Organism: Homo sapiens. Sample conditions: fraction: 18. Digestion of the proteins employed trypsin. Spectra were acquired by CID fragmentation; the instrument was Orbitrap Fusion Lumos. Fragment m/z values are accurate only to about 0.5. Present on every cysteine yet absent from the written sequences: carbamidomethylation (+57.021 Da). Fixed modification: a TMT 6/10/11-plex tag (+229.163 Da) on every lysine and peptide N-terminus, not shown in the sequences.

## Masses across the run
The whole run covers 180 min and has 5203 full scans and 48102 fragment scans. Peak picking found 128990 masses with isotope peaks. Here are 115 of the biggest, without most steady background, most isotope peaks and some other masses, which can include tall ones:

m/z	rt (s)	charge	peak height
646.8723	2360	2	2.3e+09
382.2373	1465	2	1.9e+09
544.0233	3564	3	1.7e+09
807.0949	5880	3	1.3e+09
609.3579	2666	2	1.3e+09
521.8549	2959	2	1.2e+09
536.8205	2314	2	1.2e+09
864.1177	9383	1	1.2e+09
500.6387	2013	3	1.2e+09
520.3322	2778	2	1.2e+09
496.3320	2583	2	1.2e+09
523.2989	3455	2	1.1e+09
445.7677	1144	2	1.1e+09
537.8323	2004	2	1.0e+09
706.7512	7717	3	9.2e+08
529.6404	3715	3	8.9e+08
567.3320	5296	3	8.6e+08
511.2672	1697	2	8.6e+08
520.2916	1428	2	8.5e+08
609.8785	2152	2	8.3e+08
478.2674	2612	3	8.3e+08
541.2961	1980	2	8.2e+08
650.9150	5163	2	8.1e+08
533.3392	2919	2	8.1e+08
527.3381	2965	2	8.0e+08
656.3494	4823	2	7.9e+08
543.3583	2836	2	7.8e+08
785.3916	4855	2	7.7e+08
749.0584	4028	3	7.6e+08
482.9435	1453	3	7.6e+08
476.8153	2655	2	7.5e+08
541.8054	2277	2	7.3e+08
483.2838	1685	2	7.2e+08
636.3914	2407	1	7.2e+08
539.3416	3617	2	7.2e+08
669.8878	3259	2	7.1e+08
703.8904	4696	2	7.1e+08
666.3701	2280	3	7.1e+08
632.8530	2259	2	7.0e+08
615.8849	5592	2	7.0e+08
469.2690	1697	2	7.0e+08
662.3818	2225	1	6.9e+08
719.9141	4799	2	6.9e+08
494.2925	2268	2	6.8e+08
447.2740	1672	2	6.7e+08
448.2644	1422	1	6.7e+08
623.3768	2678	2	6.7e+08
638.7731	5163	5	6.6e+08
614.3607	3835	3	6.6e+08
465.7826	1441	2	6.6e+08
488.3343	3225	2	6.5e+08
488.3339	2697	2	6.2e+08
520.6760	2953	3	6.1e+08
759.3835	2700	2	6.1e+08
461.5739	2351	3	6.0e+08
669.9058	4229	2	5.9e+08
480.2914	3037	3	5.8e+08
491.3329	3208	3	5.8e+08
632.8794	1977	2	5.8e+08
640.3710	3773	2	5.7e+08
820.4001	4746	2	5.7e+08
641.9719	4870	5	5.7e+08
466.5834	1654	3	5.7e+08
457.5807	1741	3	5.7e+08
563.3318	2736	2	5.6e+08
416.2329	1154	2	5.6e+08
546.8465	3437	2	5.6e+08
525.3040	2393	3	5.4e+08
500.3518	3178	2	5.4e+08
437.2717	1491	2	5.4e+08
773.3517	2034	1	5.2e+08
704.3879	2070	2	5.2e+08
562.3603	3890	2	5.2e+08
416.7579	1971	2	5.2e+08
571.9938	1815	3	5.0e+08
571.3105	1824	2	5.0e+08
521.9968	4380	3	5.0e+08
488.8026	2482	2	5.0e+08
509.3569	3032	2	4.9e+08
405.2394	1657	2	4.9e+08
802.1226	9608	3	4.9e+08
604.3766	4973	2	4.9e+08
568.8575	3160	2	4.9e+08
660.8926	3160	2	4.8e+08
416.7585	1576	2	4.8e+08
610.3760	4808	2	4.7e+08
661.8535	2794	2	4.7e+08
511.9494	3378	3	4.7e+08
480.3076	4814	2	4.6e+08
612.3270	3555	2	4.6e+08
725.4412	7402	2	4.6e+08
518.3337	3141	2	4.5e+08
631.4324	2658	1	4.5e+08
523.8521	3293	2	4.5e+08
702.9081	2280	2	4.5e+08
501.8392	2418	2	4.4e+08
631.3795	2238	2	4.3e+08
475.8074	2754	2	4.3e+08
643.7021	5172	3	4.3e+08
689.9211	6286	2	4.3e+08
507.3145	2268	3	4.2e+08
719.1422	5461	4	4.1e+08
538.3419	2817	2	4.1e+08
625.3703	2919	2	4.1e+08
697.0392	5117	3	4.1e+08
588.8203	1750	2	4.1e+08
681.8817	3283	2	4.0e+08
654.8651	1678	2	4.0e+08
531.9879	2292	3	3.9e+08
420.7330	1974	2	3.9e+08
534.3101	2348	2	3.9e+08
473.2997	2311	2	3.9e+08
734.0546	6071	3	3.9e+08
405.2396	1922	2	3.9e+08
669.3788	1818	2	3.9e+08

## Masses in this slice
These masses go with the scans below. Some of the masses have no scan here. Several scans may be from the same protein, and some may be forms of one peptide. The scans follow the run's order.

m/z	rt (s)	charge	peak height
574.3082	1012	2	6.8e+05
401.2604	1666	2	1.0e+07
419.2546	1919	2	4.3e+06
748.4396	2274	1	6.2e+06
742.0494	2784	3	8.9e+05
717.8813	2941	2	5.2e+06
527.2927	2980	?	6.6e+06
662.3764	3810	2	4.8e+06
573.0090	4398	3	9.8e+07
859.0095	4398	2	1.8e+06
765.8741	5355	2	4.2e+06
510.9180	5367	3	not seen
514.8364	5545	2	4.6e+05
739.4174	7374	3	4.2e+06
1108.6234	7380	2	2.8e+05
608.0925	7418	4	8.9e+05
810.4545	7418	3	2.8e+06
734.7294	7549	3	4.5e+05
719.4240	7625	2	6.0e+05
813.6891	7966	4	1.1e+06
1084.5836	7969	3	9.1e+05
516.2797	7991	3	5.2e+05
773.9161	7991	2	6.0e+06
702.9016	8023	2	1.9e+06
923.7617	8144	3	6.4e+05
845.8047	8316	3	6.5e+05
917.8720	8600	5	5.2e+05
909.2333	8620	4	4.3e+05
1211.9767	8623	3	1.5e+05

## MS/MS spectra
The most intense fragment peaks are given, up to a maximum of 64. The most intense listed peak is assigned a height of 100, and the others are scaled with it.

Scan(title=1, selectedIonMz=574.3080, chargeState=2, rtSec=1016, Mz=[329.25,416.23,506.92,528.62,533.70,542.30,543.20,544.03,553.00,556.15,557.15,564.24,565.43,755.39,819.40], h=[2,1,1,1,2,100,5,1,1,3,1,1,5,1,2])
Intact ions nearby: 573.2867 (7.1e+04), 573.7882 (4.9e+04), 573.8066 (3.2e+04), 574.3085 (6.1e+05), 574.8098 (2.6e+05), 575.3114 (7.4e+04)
Putative IDs:
1. VSPQM(+15.99)ANR 90%
Peak labels: precursor-H2O^2 = 565.43

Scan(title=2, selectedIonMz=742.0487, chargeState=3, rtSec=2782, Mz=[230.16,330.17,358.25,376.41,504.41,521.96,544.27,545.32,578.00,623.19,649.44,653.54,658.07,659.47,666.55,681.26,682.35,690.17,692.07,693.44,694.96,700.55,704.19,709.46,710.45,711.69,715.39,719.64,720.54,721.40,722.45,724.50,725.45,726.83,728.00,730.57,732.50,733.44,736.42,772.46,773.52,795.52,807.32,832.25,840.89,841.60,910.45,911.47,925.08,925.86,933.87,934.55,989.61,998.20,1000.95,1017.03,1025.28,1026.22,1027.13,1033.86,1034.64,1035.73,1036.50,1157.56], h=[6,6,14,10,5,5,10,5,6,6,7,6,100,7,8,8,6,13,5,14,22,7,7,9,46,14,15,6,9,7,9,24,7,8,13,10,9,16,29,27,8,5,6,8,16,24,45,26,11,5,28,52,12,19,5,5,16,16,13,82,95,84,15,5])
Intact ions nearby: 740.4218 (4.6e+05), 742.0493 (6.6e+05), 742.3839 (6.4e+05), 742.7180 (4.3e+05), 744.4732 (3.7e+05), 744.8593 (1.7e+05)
Putative IDs:
1. QWHNDCFNCKK 99%
Peak labels: y6^2 = 658.07, b5 = 910.45, precursor-H2O^3 = 736.42, y10^2 = 933.87, y8^2 = 772.46, b5 13C = 911.47, y2 = 733.44, y9^2 = 840.89, y7^2 = 715.39, b1 = 358.25, y4-H2O = 989.61, b10^2 or y10-H2O^2 = 925.08, y1 = 376.41, b2 = 544.27, b8^2 = 666.55, b3 = 681.26, y5^2 = 578.00, y10^3 = 623.19, a1 = 330.17, y4^2 = 504.41, b4 = 795.52

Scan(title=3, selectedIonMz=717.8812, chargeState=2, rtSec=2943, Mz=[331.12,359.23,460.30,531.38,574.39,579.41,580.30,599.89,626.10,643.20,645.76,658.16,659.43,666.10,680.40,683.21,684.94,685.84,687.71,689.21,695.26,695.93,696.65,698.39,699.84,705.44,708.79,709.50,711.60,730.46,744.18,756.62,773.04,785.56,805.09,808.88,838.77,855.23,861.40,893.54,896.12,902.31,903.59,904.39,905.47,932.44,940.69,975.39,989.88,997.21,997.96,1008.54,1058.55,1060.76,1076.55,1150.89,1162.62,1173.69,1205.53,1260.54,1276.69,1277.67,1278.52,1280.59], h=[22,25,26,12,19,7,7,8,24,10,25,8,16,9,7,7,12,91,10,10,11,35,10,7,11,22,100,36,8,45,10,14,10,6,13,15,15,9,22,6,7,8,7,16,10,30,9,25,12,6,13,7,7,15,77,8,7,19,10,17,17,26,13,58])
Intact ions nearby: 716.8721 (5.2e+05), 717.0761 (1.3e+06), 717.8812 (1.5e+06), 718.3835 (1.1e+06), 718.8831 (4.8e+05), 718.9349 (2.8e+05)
Putative IDs:
1. ETAQAMAQLSR 99%
Peak labels: precursor-H2O^2 = 708.79, y10 = 1076.55, b5 = 730.46, b7 = 932.44, b2 = 460.30, y9 = 975.39, b1 = 359.23, b6 = 861.40, y6 = 705.44, b9 = 1173.69, y5 = 574.39, b10 = 1260.54, y8 = 904.39, b4 = 659.43, b3 = 531.38, y8 13C = 905.47, y10-H2O = 1058.55

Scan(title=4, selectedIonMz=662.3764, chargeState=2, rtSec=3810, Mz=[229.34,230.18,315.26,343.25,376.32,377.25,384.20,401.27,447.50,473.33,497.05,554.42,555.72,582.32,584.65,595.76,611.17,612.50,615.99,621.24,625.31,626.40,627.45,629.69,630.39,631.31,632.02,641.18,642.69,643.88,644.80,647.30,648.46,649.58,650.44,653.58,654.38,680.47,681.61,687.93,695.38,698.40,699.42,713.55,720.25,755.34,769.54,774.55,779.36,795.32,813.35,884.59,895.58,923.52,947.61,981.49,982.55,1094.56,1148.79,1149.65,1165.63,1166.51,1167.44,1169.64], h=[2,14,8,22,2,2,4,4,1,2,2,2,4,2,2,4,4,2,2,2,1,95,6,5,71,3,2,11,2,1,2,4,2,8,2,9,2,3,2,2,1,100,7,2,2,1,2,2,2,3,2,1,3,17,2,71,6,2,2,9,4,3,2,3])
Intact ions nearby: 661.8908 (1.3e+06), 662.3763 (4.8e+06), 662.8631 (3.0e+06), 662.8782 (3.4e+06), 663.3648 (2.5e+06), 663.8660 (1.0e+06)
Putative IDs:
1. LPADSPIPER 99%
Peak labels: y6 = 698.40, b4 = 626.40, y9 = 981.49, b1 = 343.25, b7 = 923.52, precursor-H2O^2 = 653.58, b9 = 1149.65, a1 = 315.26, y6 13C = 699.42, y9 13C = 982.55, b4 13C = 627.45, y3-NH3 = 384.20, y3 = 401.27, y6-H2O = 680.47, a7 = 895.58, y7-H2O = 795.32, b5 = 713.55, y7 = 813.35, b5-H2O = 695.38

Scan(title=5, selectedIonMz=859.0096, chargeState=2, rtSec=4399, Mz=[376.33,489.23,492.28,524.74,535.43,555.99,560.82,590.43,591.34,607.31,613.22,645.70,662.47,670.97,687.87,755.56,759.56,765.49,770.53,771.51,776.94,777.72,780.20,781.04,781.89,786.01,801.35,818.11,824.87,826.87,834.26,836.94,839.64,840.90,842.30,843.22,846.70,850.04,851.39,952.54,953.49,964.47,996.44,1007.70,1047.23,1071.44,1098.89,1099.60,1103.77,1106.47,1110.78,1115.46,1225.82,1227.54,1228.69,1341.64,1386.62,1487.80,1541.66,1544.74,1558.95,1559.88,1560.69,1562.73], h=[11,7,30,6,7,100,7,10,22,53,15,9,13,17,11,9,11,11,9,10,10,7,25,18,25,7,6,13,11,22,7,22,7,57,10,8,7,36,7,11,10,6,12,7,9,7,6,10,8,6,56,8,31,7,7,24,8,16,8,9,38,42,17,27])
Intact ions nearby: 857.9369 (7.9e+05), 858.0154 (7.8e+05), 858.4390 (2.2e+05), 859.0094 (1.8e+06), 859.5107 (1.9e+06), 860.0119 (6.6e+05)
Putative IDs:
1. FDDKYTLK 98%
Peak labels: y5^2 = 555.99, y5 = 1110.78, b3 = 607.31, precursor-H2O^2 = 850.04, y6 = 1225.82, b2 = 492.28, b7 = 1341.64, y7^2 = 670.97, y1 = 376.33, a5 = 1099.60, y3 = 590.43, b6 = 1228.69, b4 = 964.47

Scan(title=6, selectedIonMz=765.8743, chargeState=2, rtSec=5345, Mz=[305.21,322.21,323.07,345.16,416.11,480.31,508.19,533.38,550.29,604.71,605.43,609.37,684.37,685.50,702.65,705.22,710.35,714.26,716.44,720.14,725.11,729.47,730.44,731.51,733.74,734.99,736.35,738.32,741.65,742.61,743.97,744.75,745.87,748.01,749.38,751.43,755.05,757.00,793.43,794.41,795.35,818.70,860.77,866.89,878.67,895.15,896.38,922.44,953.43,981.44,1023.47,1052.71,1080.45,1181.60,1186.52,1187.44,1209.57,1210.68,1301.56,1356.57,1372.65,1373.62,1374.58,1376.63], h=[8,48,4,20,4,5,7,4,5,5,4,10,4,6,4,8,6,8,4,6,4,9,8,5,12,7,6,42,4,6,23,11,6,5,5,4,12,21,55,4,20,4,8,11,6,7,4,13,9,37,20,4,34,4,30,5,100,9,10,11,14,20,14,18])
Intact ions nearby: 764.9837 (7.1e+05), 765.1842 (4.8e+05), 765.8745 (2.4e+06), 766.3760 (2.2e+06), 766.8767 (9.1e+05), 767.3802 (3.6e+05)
Putative IDs:
1. DYTEGWVEFR 99%
Peak labels: b8 = 1209.57, y6 = 793.43, y2 = 322.21, b4 = 738.32, b6 = 981.44, b7 = 1080.45, y9 = 1186.52, precursor-H2O^2 = 757.00, y8 = 1023.47, b1 = 345.16, b5 = 795.35, y7 = 922.44, b9 = 1356.57, b3 = 609.37, a6 = 953.43, b8 13C = 1210.68, y2-NH3 = 305.21, b2 = 508.19, y5 = 736.35, a4 = 710.35, a2 = 480.31, y4 = 550.29, y9 13C = 1187.44, a8 = 1181.60, y6 13C = 794.41

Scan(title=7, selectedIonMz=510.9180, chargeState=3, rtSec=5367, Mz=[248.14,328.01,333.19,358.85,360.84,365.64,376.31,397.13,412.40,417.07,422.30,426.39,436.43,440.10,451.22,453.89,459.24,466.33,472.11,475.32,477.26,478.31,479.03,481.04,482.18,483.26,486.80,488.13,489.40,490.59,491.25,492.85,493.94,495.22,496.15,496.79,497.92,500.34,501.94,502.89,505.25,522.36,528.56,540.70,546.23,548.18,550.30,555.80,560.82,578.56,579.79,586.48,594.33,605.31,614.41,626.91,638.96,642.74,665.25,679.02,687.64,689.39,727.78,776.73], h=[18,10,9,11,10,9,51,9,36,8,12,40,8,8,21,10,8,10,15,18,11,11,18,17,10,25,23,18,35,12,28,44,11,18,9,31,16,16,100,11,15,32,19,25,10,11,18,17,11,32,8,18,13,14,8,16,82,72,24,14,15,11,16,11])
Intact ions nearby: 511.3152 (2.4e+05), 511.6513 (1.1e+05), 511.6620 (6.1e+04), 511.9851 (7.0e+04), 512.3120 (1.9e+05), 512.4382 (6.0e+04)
Putative IDs:
1. DYTEGWVEFR 90%
Peak labels: y3 = 451.22, y4 = 550.30, b8^2 = 605.31, b9^2 = 679.02, y6^2 = 397.13

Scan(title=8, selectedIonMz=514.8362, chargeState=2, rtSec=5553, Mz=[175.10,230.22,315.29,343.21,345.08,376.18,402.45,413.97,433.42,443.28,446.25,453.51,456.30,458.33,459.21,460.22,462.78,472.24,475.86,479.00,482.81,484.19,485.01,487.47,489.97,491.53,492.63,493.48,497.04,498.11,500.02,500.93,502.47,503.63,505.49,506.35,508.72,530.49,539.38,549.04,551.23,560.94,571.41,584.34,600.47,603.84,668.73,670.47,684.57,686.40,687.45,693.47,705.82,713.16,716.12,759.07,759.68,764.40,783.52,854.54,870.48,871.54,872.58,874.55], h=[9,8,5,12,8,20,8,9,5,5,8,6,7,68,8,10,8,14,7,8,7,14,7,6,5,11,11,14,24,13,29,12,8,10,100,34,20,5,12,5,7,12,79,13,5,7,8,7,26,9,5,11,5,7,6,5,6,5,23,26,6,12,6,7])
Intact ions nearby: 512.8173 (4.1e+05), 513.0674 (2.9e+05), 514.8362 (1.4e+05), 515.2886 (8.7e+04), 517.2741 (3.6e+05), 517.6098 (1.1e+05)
Putative IDs:
1. LLDIVAR 65%
2. ILLDVAR 5%
The evidence is split between these peptides.
Peak labels (first sequence): precursor-H2O^2 = 505.49, b3 = 571.41, y4 = 458.33, b4 = 684.57, b6 = 854.54, b5 = 783.52, b1 = 343.21, y1 = 175.10, y6 = 686.40, y4 13C = 459.21, b2 = 456.30, a1 = 315.29, y6 13C = 687.45

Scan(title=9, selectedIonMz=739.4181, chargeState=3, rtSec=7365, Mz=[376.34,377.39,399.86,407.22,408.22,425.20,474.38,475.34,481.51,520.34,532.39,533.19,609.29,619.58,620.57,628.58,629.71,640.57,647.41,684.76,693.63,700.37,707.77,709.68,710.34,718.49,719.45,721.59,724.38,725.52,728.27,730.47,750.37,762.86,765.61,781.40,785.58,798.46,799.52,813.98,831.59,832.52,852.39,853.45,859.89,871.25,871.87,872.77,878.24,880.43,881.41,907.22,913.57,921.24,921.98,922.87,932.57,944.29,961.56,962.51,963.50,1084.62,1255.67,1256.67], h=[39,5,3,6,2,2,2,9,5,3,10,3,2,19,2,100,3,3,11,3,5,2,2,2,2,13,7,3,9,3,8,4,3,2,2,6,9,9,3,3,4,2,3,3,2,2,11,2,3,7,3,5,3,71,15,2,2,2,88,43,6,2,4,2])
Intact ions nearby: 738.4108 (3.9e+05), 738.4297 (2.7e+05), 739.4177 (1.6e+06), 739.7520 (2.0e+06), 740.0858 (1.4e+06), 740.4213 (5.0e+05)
Putative IDs:
1. LMPNLYPPETIADGVK 99%
Peak labels: y10^2 = 628.58, b6 = 961.56, b15^2 = 921.24, b6 13C = 962.51, y1 = 376.34, y10-H2O^2 = 619.58, y5 = 718.49, y4 = 647.41, y14^2 or b14^2 = 871.87, y3 = 532.39, b5 = 798.46, b12^2 = 785.58, y2 = 475.34, y5 13C = 719.45, y1 13C = 377.39, y10 = 1255.67, y6 = 831.59, b5 13C = 799.52, y7 = 932.57, y6 13C = 832.52, b2 = 474.38, y10 13C = 1256.67

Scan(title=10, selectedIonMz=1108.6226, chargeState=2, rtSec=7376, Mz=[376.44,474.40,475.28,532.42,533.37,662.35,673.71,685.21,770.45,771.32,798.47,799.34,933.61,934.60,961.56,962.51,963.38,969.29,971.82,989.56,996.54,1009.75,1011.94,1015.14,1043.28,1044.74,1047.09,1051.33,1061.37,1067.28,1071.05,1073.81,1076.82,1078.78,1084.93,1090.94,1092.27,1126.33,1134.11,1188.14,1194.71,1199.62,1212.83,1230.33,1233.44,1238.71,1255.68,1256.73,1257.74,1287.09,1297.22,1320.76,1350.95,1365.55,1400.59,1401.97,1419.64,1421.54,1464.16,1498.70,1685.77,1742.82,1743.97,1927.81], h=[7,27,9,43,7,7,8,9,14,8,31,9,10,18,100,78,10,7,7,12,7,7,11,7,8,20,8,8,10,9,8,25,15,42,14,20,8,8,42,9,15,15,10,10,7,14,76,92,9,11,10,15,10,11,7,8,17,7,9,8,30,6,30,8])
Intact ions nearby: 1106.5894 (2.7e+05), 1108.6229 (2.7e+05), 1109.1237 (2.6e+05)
Same neutral mass as scan 9, at another charge and at about the same time. Shared peaks include scan 9's b2, b5, b6, y1, y3 and y10.
Putative IDs:
1. LMPNLYPPETIADGVK 99%
Peak labels: b6 = 961.56, a9 = 1256.73, b6 13C = 962.51, y10 = 1255.68, y3 = 532.42, b5 = 798.47, b2 = 474.40, a5 = 770.45, y10-NH3 = 1238.71, a6 = 933.61, b5 13C = 799.34, b11 = 1498.70, y1 = 376.44, y3 13C = 533.37

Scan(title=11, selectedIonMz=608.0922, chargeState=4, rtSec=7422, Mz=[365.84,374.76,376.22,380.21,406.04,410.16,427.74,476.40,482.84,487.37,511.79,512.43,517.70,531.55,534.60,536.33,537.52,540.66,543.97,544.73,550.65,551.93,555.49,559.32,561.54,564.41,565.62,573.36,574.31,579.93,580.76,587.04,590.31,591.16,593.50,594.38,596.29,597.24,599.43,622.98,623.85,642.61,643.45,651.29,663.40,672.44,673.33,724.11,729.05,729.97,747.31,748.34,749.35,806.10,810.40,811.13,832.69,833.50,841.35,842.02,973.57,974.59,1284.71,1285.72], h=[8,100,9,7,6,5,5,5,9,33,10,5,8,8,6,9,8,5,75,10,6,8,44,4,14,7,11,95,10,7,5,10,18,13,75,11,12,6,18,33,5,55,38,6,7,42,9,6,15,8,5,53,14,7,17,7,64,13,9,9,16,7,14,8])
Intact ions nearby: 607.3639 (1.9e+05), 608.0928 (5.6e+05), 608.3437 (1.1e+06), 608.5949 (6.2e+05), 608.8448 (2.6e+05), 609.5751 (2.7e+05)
Putative IDs:
1. LEGIPAYIVVPQTAPDCK 99%
Peak labels: y4^2 = 374.76, y8^2 = 573.36, b9^2 = 593.50, b8^2 = 543.97, b14-H2O^2 = 832.69, b10^2 = 642.61, y4 = 748.34, y10^2 = 672.44, b7^2 = 487.37, y9^2 = 622.98, b6 or y12^2 = 810.40, b7 = 973.57, y11^2 = 729.05, b10 = 1284.71, y4 13C = 749.35, b14^2 = 841.35, y1 = 376.22, y2 = 536.33, b10 13C = 1285.72, b7 13C = 974.59, y10-H2O^2 = 663.40, b13^2 = 806.10, y3 = 651.29, y5^2 = 410.16

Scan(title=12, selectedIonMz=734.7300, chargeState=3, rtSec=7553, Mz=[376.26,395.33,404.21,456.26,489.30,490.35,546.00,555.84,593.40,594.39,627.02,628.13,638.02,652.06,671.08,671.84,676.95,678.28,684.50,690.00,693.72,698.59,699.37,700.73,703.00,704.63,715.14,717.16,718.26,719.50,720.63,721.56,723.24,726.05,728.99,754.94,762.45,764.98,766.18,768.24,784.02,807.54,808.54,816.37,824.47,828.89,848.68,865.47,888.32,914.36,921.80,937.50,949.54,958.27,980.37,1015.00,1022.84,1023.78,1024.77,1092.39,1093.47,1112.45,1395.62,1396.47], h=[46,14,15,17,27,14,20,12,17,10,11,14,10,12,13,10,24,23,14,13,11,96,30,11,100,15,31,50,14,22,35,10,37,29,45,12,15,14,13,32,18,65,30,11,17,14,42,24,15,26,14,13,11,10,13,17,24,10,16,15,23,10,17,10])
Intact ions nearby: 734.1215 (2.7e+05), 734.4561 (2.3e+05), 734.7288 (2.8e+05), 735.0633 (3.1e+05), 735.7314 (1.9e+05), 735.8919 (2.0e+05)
Putative IDs:
1. LIHLTPADYDDFVNAIR 99%
Peak labels: y12^2 = 698.59, b5 = 807.54, precursor-H2O^3 = 728.99, b5 13C = 808.54, y6 = 719.50, b8^2 = 546.00, y12 = 1395.62, b3 = 593.40, b16^2 = 1015.00, b2 or y4-NH3 = 456.26, y7-H2O or b12^2 = 816.37, y8 = 949.54, y9 = 1112.45, b15^2 = 958.27, y12 13C = 1396.47

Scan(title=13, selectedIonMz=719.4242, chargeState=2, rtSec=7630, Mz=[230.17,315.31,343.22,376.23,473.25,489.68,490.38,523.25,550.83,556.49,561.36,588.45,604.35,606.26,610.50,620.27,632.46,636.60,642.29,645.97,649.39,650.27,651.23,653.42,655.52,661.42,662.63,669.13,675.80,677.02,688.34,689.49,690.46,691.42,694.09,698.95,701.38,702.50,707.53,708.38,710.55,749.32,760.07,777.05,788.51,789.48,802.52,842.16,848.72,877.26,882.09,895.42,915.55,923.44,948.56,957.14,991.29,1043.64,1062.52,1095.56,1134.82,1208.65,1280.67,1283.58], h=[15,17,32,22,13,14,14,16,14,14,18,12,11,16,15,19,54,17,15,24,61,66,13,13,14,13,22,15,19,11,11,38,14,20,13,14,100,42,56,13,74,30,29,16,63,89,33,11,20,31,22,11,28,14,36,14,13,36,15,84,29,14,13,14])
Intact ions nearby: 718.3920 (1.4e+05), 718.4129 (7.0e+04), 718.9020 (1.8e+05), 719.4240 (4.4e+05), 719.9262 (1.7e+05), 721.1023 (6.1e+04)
Putative IDs:
1. LFAQLLQGYR 99%
Peak labels: y9 = 1095.56, precursor-H2O^2 = 710.55, b4 = 689.49, b7 = 1043.64, y8 = 948.56, b5 = 802.52, b1 = 343.22, y7 = 877.26, y6 = 749.32, b6 = 915.55, b3 = 561.36, a1 = 315.31, y4 = 523.25, b2 = 490.38, b4 13C = 690.46, a4 = 661.42

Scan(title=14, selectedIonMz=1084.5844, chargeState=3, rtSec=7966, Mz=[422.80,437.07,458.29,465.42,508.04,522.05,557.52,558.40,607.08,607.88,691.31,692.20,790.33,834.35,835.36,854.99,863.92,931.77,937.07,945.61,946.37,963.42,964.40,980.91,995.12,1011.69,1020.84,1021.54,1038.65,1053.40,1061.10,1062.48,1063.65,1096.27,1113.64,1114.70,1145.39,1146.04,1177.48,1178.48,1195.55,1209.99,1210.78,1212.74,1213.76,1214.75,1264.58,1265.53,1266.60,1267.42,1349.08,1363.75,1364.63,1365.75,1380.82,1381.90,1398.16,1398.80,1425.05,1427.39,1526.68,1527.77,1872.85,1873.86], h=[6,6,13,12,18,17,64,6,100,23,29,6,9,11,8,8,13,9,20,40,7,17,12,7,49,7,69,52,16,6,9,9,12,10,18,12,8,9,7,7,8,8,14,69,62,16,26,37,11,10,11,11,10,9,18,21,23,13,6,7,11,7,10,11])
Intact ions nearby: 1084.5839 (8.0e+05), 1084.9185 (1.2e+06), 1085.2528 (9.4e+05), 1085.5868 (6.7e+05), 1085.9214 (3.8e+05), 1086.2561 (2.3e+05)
Putative IDs:
1. KDGLGLAVPAPTFYVSDVENYVGPER 99%
Peak labels: b8^2 = 607.08, y18^2 = 1020.84, b8 = 1212.74, b7^2 = 557.52, b8 13C = 1213.76, y11 = 1264.58, b22^2 = 1398.16, b7 = 1113.64, b10 = 1380.82, b6^2 = 522.05, y8 = 963.42, b13^2 = 863.92, y4 = 458.29, b5^2 = 465.42, y8 13C = 964.40, b7 13C = 1114.70, y12 or b10-NH3 = 1363.75, y13 = 1526.68, y7 = 834.35, y9 = 1062.48, y19-H2O^2 = 1061.10, b19^2 = 1209.99, b13-NH3^2 or b13-H2O^2 = 854.99, b18^2 = 1145.39, y13 13C = 1527.77, y18-H2O^2 = 1011.69, y10 = 1177.48, b4^2 = 437.07

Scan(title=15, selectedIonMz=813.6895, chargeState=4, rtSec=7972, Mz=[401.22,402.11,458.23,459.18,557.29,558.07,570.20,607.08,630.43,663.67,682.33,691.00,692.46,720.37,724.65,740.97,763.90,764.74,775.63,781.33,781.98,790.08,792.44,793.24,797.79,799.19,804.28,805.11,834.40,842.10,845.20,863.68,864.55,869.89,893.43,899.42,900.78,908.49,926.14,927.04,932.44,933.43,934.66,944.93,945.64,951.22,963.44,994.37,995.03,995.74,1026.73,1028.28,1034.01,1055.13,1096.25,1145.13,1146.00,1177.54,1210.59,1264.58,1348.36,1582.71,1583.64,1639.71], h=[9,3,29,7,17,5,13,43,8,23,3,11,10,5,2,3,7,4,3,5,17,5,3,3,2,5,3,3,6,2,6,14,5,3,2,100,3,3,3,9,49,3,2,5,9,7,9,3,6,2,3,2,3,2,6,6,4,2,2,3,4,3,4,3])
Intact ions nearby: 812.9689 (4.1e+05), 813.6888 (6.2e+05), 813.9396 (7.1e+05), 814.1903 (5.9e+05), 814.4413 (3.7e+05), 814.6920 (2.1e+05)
Same neutral mass as scan 14, in a different charge state and at about the same time. Recurring here: that scan's b8^2, b13^2, b18^2, y4, y7, y8, y10 and y11.
Putative IDs:
1. KDGLGLAVPAPTFYVSDVENYVGPER 99%
Peak labels: b8^2 = 607.08, y4 = 458.23, y5 = 557.29, b13^2 = 863.68, b10^2 = 691.00, y3 = 401.22, y8 = 963.44, y4 13C = 459.18, y13^2 = 763.90, b18^2 = 1145.13, y7 = 834.40, b12^2 = 790.08, y6 = 720.37, b21^2 = 1348.36, y11 = 1264.58, y3 13C = 402.11, y12^2 = 682.33, y10 = 1177.54

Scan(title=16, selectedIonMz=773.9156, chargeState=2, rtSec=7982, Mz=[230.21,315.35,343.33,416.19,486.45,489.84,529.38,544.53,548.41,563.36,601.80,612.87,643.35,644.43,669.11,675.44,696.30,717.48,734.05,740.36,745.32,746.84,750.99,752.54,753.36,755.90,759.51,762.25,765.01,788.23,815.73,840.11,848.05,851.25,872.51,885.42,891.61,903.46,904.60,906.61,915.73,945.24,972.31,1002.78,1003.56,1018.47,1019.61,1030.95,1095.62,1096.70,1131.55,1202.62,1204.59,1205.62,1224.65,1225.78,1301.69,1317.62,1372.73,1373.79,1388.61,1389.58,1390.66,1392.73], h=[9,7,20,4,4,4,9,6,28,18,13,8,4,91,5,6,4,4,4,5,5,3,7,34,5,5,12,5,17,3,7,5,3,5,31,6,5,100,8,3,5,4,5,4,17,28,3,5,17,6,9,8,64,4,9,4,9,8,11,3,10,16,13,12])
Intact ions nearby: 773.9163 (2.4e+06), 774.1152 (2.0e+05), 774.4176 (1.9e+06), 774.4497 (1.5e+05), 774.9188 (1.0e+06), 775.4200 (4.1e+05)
Putative IDs:
1. LWDEVMQAVAR 99%
Peak labels: y8 = 903.46, b3 = 644.43, y10 = 1204.59, b5 = 872.51, y9 = 1018.47, b1 = 343.33, b6 = 1003.56, precursor-H2O^2 = 765.01, b10 = 1372.73, b7 = 1131.55, b9 = 1301.69, b2 = 529.38, b8 = 1202.62, y8 13C = 904.60, a1 = 315.35, y8-H2O = 885.42, y6 = 675.44, y4 = 416.19, y10 13C = 1205.62, y9 13C = 1019.61, b10 13C = 1373.79

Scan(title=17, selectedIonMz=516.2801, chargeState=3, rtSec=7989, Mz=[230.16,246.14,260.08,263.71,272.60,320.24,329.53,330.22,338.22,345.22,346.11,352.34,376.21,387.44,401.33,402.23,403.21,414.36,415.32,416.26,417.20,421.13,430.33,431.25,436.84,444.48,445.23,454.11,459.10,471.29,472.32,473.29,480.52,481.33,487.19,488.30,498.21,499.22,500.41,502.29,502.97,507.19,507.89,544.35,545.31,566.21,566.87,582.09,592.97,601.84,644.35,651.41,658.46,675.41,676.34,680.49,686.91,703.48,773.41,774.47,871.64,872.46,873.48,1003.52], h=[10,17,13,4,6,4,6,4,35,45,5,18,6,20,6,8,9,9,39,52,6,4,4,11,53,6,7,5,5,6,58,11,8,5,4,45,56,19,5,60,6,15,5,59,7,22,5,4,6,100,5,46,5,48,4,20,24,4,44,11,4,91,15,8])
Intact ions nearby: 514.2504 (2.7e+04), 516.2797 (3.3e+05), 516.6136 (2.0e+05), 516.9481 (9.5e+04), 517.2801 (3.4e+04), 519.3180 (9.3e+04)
Same neutral mass as scan 16, in a different charge state and at about the same time. The peaks in common include scan 16's b3, b5, b6, y4 and y6.
Putative IDs:
1. LWDEVMQAVAR 99%
Peak labels: b8^2 = 601.84, b5 = 872.46, b6^2 = 502.29, y5 = 544.35, b5^2 = 436.84, y4 = 416.26, y6 = 675.41, b9^2 = 651.41, y3 = 345.22, b4 = 773.41, y6^2 = 338.22, b10^2 = 686.91, b7^2 = 566.21, b4^2 or y7^2 = 387.44, y2 = 246.14, b5 13C = 873.48, b6 = 1003.52, y5 13C = 545.31, y5^2 = 272.60, y4 13C = 417.20, b3 = 644.35, y6 13C = 676.34

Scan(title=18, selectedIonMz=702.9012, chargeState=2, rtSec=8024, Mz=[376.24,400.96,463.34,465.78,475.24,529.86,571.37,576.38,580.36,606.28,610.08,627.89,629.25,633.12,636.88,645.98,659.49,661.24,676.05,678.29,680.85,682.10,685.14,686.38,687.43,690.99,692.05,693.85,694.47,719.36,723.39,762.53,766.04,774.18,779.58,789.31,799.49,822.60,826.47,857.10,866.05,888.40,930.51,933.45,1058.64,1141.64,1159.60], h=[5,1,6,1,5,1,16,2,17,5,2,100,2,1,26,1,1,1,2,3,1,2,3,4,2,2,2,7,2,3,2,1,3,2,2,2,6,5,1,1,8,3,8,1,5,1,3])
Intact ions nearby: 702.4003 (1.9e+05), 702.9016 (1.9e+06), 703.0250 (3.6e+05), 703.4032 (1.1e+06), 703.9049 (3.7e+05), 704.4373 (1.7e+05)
Putative IDs:
1. EITLLMQTLN 90%
Peak labels: b6 = 930.51, precursor-H2O^2 = 693.85, b5 = 799.49, b7 = 1058.64, y5 = 606.28, y4 = 475.24, b4 = 686.38, b8 = 1159.60, y6 = 719.36, b4 13C = 687.43

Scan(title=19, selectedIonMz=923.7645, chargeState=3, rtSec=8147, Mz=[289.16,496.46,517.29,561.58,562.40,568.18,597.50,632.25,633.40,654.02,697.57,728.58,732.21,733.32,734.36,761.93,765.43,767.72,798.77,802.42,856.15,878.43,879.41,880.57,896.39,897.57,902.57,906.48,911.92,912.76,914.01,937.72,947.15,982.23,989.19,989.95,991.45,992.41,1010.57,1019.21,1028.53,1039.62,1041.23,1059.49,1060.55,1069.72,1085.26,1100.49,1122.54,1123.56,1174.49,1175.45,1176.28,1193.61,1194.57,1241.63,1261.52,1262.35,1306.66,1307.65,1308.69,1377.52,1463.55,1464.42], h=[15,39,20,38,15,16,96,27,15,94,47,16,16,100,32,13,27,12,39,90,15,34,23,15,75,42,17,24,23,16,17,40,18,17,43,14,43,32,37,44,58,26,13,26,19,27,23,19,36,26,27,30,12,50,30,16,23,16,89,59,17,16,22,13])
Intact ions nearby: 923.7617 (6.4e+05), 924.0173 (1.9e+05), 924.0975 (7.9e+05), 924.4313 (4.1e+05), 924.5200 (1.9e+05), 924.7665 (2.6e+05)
Putative IDs:
1. EYNELLMAISDSDYYTDDINR 99%
Peak labels: y6 = 733.32, b9 = 1306.66, y7 = 896.39, b9 13C = 1307.65, b8 = 1193.61, b10^2 = 697.57, b15^2 = 1019.21, b6 = 991.45, y7 13C = 897.57, b14^2 = 937.72, b12^2 = 798.77, b7 = 1122.54, b5 = 878.43, y6 13C = 734.36, b6 13C = 992.41, b18-H2O^2 = 1175.45, b8 13C = 1194.57, y5 = 632.25, y9 = 1174.49, b4 = 765.43, b16^2 = 1069.72, y8 = 1059.49, b7 13C = 1123.56, y10 = 1261.52, b5 13C = 879.41, y12 = 1463.55, y4 = 517.29, y8 13C = 1060.55, y10 13C = 1262.35, y12^2 = 732.21, y5 13C = 633.40, b13^2 = 856.15, y2 = 289.16, y12 13C = 1464.42

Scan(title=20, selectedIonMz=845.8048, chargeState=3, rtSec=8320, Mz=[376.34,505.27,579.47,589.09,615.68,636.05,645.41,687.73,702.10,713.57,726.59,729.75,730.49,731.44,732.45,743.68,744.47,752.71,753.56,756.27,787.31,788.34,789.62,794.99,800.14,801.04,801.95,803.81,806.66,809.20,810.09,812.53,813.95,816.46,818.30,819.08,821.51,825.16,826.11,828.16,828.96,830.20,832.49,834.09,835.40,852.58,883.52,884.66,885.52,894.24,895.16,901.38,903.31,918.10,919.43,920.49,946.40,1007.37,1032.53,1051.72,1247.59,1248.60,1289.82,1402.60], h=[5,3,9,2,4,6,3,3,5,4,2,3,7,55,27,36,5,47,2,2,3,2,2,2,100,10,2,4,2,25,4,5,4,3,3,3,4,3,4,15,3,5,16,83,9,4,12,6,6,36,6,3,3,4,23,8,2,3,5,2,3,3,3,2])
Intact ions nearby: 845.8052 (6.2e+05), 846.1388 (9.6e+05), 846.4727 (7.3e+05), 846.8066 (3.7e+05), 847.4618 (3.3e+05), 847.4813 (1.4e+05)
Putative IDs:
1. EITLLM(+15.99)QTLNTLSTPEEK 90%
Peak labels: b12-H2O^2 = 800.14, y4 = 731.44, b11^2 = 752.71, b11-H2O^2 = 743.68, b14-H2O^2 = 894.24, y4 13C = 732.45, b12^2 = 809.20, y6 = 919.43, y5 = 832.49, b8-H2O^2 = 579.47, y6 13C = 920.49, y1 = 376.34, b10^2 = 702.10, b13^2 = 852.58, y2 = 505.27

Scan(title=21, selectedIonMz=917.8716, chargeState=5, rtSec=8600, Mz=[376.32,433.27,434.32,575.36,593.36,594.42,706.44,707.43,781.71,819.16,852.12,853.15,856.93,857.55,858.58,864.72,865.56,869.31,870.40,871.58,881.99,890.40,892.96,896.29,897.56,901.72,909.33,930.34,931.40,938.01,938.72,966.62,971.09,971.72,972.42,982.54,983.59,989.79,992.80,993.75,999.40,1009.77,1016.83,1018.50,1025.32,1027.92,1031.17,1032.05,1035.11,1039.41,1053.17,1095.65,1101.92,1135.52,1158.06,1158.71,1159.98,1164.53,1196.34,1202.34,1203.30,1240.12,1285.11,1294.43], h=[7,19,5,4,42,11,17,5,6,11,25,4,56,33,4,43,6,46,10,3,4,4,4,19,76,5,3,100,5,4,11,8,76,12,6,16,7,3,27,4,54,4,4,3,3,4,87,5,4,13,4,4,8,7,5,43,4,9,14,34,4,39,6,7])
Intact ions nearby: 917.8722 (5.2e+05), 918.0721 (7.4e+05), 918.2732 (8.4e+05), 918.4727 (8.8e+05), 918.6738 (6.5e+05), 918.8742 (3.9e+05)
Putative IDs: no reliable match

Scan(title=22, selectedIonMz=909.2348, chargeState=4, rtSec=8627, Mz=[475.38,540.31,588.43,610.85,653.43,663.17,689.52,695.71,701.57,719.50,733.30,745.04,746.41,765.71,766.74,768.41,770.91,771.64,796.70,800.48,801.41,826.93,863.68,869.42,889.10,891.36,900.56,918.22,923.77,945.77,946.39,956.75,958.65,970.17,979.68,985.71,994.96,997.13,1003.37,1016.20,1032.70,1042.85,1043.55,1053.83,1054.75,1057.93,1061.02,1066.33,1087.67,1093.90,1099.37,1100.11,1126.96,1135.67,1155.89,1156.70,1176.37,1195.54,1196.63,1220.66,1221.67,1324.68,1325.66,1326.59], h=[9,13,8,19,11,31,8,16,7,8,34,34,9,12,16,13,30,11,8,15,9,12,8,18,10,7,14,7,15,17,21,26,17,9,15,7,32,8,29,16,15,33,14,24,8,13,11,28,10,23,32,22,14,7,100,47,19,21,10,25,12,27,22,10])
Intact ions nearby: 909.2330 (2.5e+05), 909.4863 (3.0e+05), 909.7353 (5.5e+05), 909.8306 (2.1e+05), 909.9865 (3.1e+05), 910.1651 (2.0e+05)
Putative IDs:
1. VYLLPDGREEGAGGSAGGPALLPAEGAVFLTTYR 90%
Peak labels: b22^2 = 1155.89, b20^2 = 1042.85, b21^2 = 1099.37, y12^2 = 663.17, y12 = 1324.68, y12 13C = 1325.66, b18^2 = 958.65, y6 = 800.48, y4 = 540.31, b12^2 = 765.71, y5 = 653.43, y6 13C = 801.41, y13^2 = 719.50, b10^2 = 701.57

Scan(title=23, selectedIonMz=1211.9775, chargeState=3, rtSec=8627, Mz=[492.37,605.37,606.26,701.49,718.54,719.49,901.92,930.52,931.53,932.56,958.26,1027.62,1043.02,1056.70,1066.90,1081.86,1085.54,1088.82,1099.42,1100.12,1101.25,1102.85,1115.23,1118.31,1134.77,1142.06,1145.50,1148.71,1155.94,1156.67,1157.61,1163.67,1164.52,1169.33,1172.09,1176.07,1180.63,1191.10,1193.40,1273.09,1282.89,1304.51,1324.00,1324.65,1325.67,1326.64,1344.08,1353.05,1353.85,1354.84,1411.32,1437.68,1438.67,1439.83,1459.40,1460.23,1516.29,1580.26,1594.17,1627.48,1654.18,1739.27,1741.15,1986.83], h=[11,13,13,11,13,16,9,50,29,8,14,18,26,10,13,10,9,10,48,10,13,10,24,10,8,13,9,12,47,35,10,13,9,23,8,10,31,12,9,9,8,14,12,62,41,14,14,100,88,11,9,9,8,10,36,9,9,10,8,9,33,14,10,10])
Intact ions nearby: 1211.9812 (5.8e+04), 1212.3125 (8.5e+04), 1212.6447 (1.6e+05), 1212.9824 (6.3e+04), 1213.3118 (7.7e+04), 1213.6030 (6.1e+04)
Same neutral mass as scan 22, in a different charge state and at about the same time. The peaks in common include scan 22's b21^2, b22^2, y12 and y13^2.
Putative IDs:
1. VYLLPDGREEGAGGSAGGPALLPAEGAVFLTTYR 90%
Peak labels: y28^2 = 1353.05, y12 = 1324.65, b21^2 = 1099.42, b22^2 = 1155.94, y12 13C = 1325.67, y10 = 1156.67, y9 = 1027.62, y13^2 = 719.49, b25^2 = 1304.51, b4 = 718.54, b3 = 605.37, b10^2 or b4-NH3 = 701.49, b2 = 492.37, y10 13C = 1157.61, y23^2 = 1088.82, y33^3 = 1102.85, y13 = 1437.68, y13 13C = 1438.67

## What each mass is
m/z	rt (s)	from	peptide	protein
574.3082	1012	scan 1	VSPQM(+15.99)ANR	RCL1
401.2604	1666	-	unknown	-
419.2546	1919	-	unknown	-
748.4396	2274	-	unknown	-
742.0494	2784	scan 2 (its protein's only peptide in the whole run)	QWHNDCFNCKK	FHL2 (rests on one peptide)
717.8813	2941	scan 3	ETAQAMAQLSR	EXT2
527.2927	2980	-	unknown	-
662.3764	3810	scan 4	LPADSPIPER	EXT2
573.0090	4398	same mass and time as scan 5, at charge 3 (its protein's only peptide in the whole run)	FDDKYTLK	SPCS2 (rests on one peptide)
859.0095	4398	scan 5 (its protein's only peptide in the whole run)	FDDKYTLK	SPCS2 (rests on one peptide)
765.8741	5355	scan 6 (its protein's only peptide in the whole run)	DYTEGWVEFR	ABT1 (rests on one peptide)
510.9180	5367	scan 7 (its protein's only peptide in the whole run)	DYTEGWVEFR	ABT1 (rests on one peptide)
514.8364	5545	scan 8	LLDIVAR (uncertain)	-
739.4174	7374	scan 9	LMPNLYPPETIADGVK	SRR
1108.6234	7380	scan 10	LMPNLYPPETIADGVK	SRR
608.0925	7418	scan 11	LEGIPAYIVVPQTAPDCK	SRR
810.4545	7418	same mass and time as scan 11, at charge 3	LEGIPAYIVVPQTAPDCK	SRR
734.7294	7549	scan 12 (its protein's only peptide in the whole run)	LIHLTPADYDDFVNAIR	ZSWIM8 (rests on one peptide)
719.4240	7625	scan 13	LFAQLLQGYR	SBF1
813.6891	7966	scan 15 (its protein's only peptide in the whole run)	KDGLGLAVPAPTFYVSDVENYVGPER	PHF2 (rests on one peptide)
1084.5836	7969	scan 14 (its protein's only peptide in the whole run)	KDGLGLAVPAPTFYVSDVENYVGPER	PHF2 (rests on one peptide)
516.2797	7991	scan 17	LWDEVMQAVAR	TCAF1
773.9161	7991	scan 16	LWDEVMQAVAR	TCAF1
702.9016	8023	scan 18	EITLLMQTLN	TXLNA
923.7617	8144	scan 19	EYNELLMAISDSDYYTDDINR	EXT2
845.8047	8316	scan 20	EITLLM(+15.99)QTLNTLSTPEEK	TXLNA
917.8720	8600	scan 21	unknown	-
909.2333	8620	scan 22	VYLLPDGREEGAGGSAGGPALLPAEGAVFLTTYR	SBF1
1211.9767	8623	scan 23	VYLLPDGREEGAGGSAGGPALLPAEGAVFLTTYR	SBF1

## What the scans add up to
- Scans 3, 4 and 19: 3 peptides of Exostosin-2 (EXT2, Q93063). These scans cover residues 71-80, 129-149 and 169-179 of its 718 residues.
- Scans 9, 10 and 11: 2 peptides of Serine racemase (SRR, Q9GZT4). These scans cover residues 97-114 and 226-241 of its 340 residues.
- Scans 13, 22 and 23: 2 peptides of Myotubularin-related protein 5 (SBF1, O95248). These scans cover residues 375-384 and 903-936 of its 1868 residues.
- Scans 18 and 20: 2 peptides of Alpha-taxilin (TXLNA, P40222). These scans cover residues 171-188 of its 546 residues.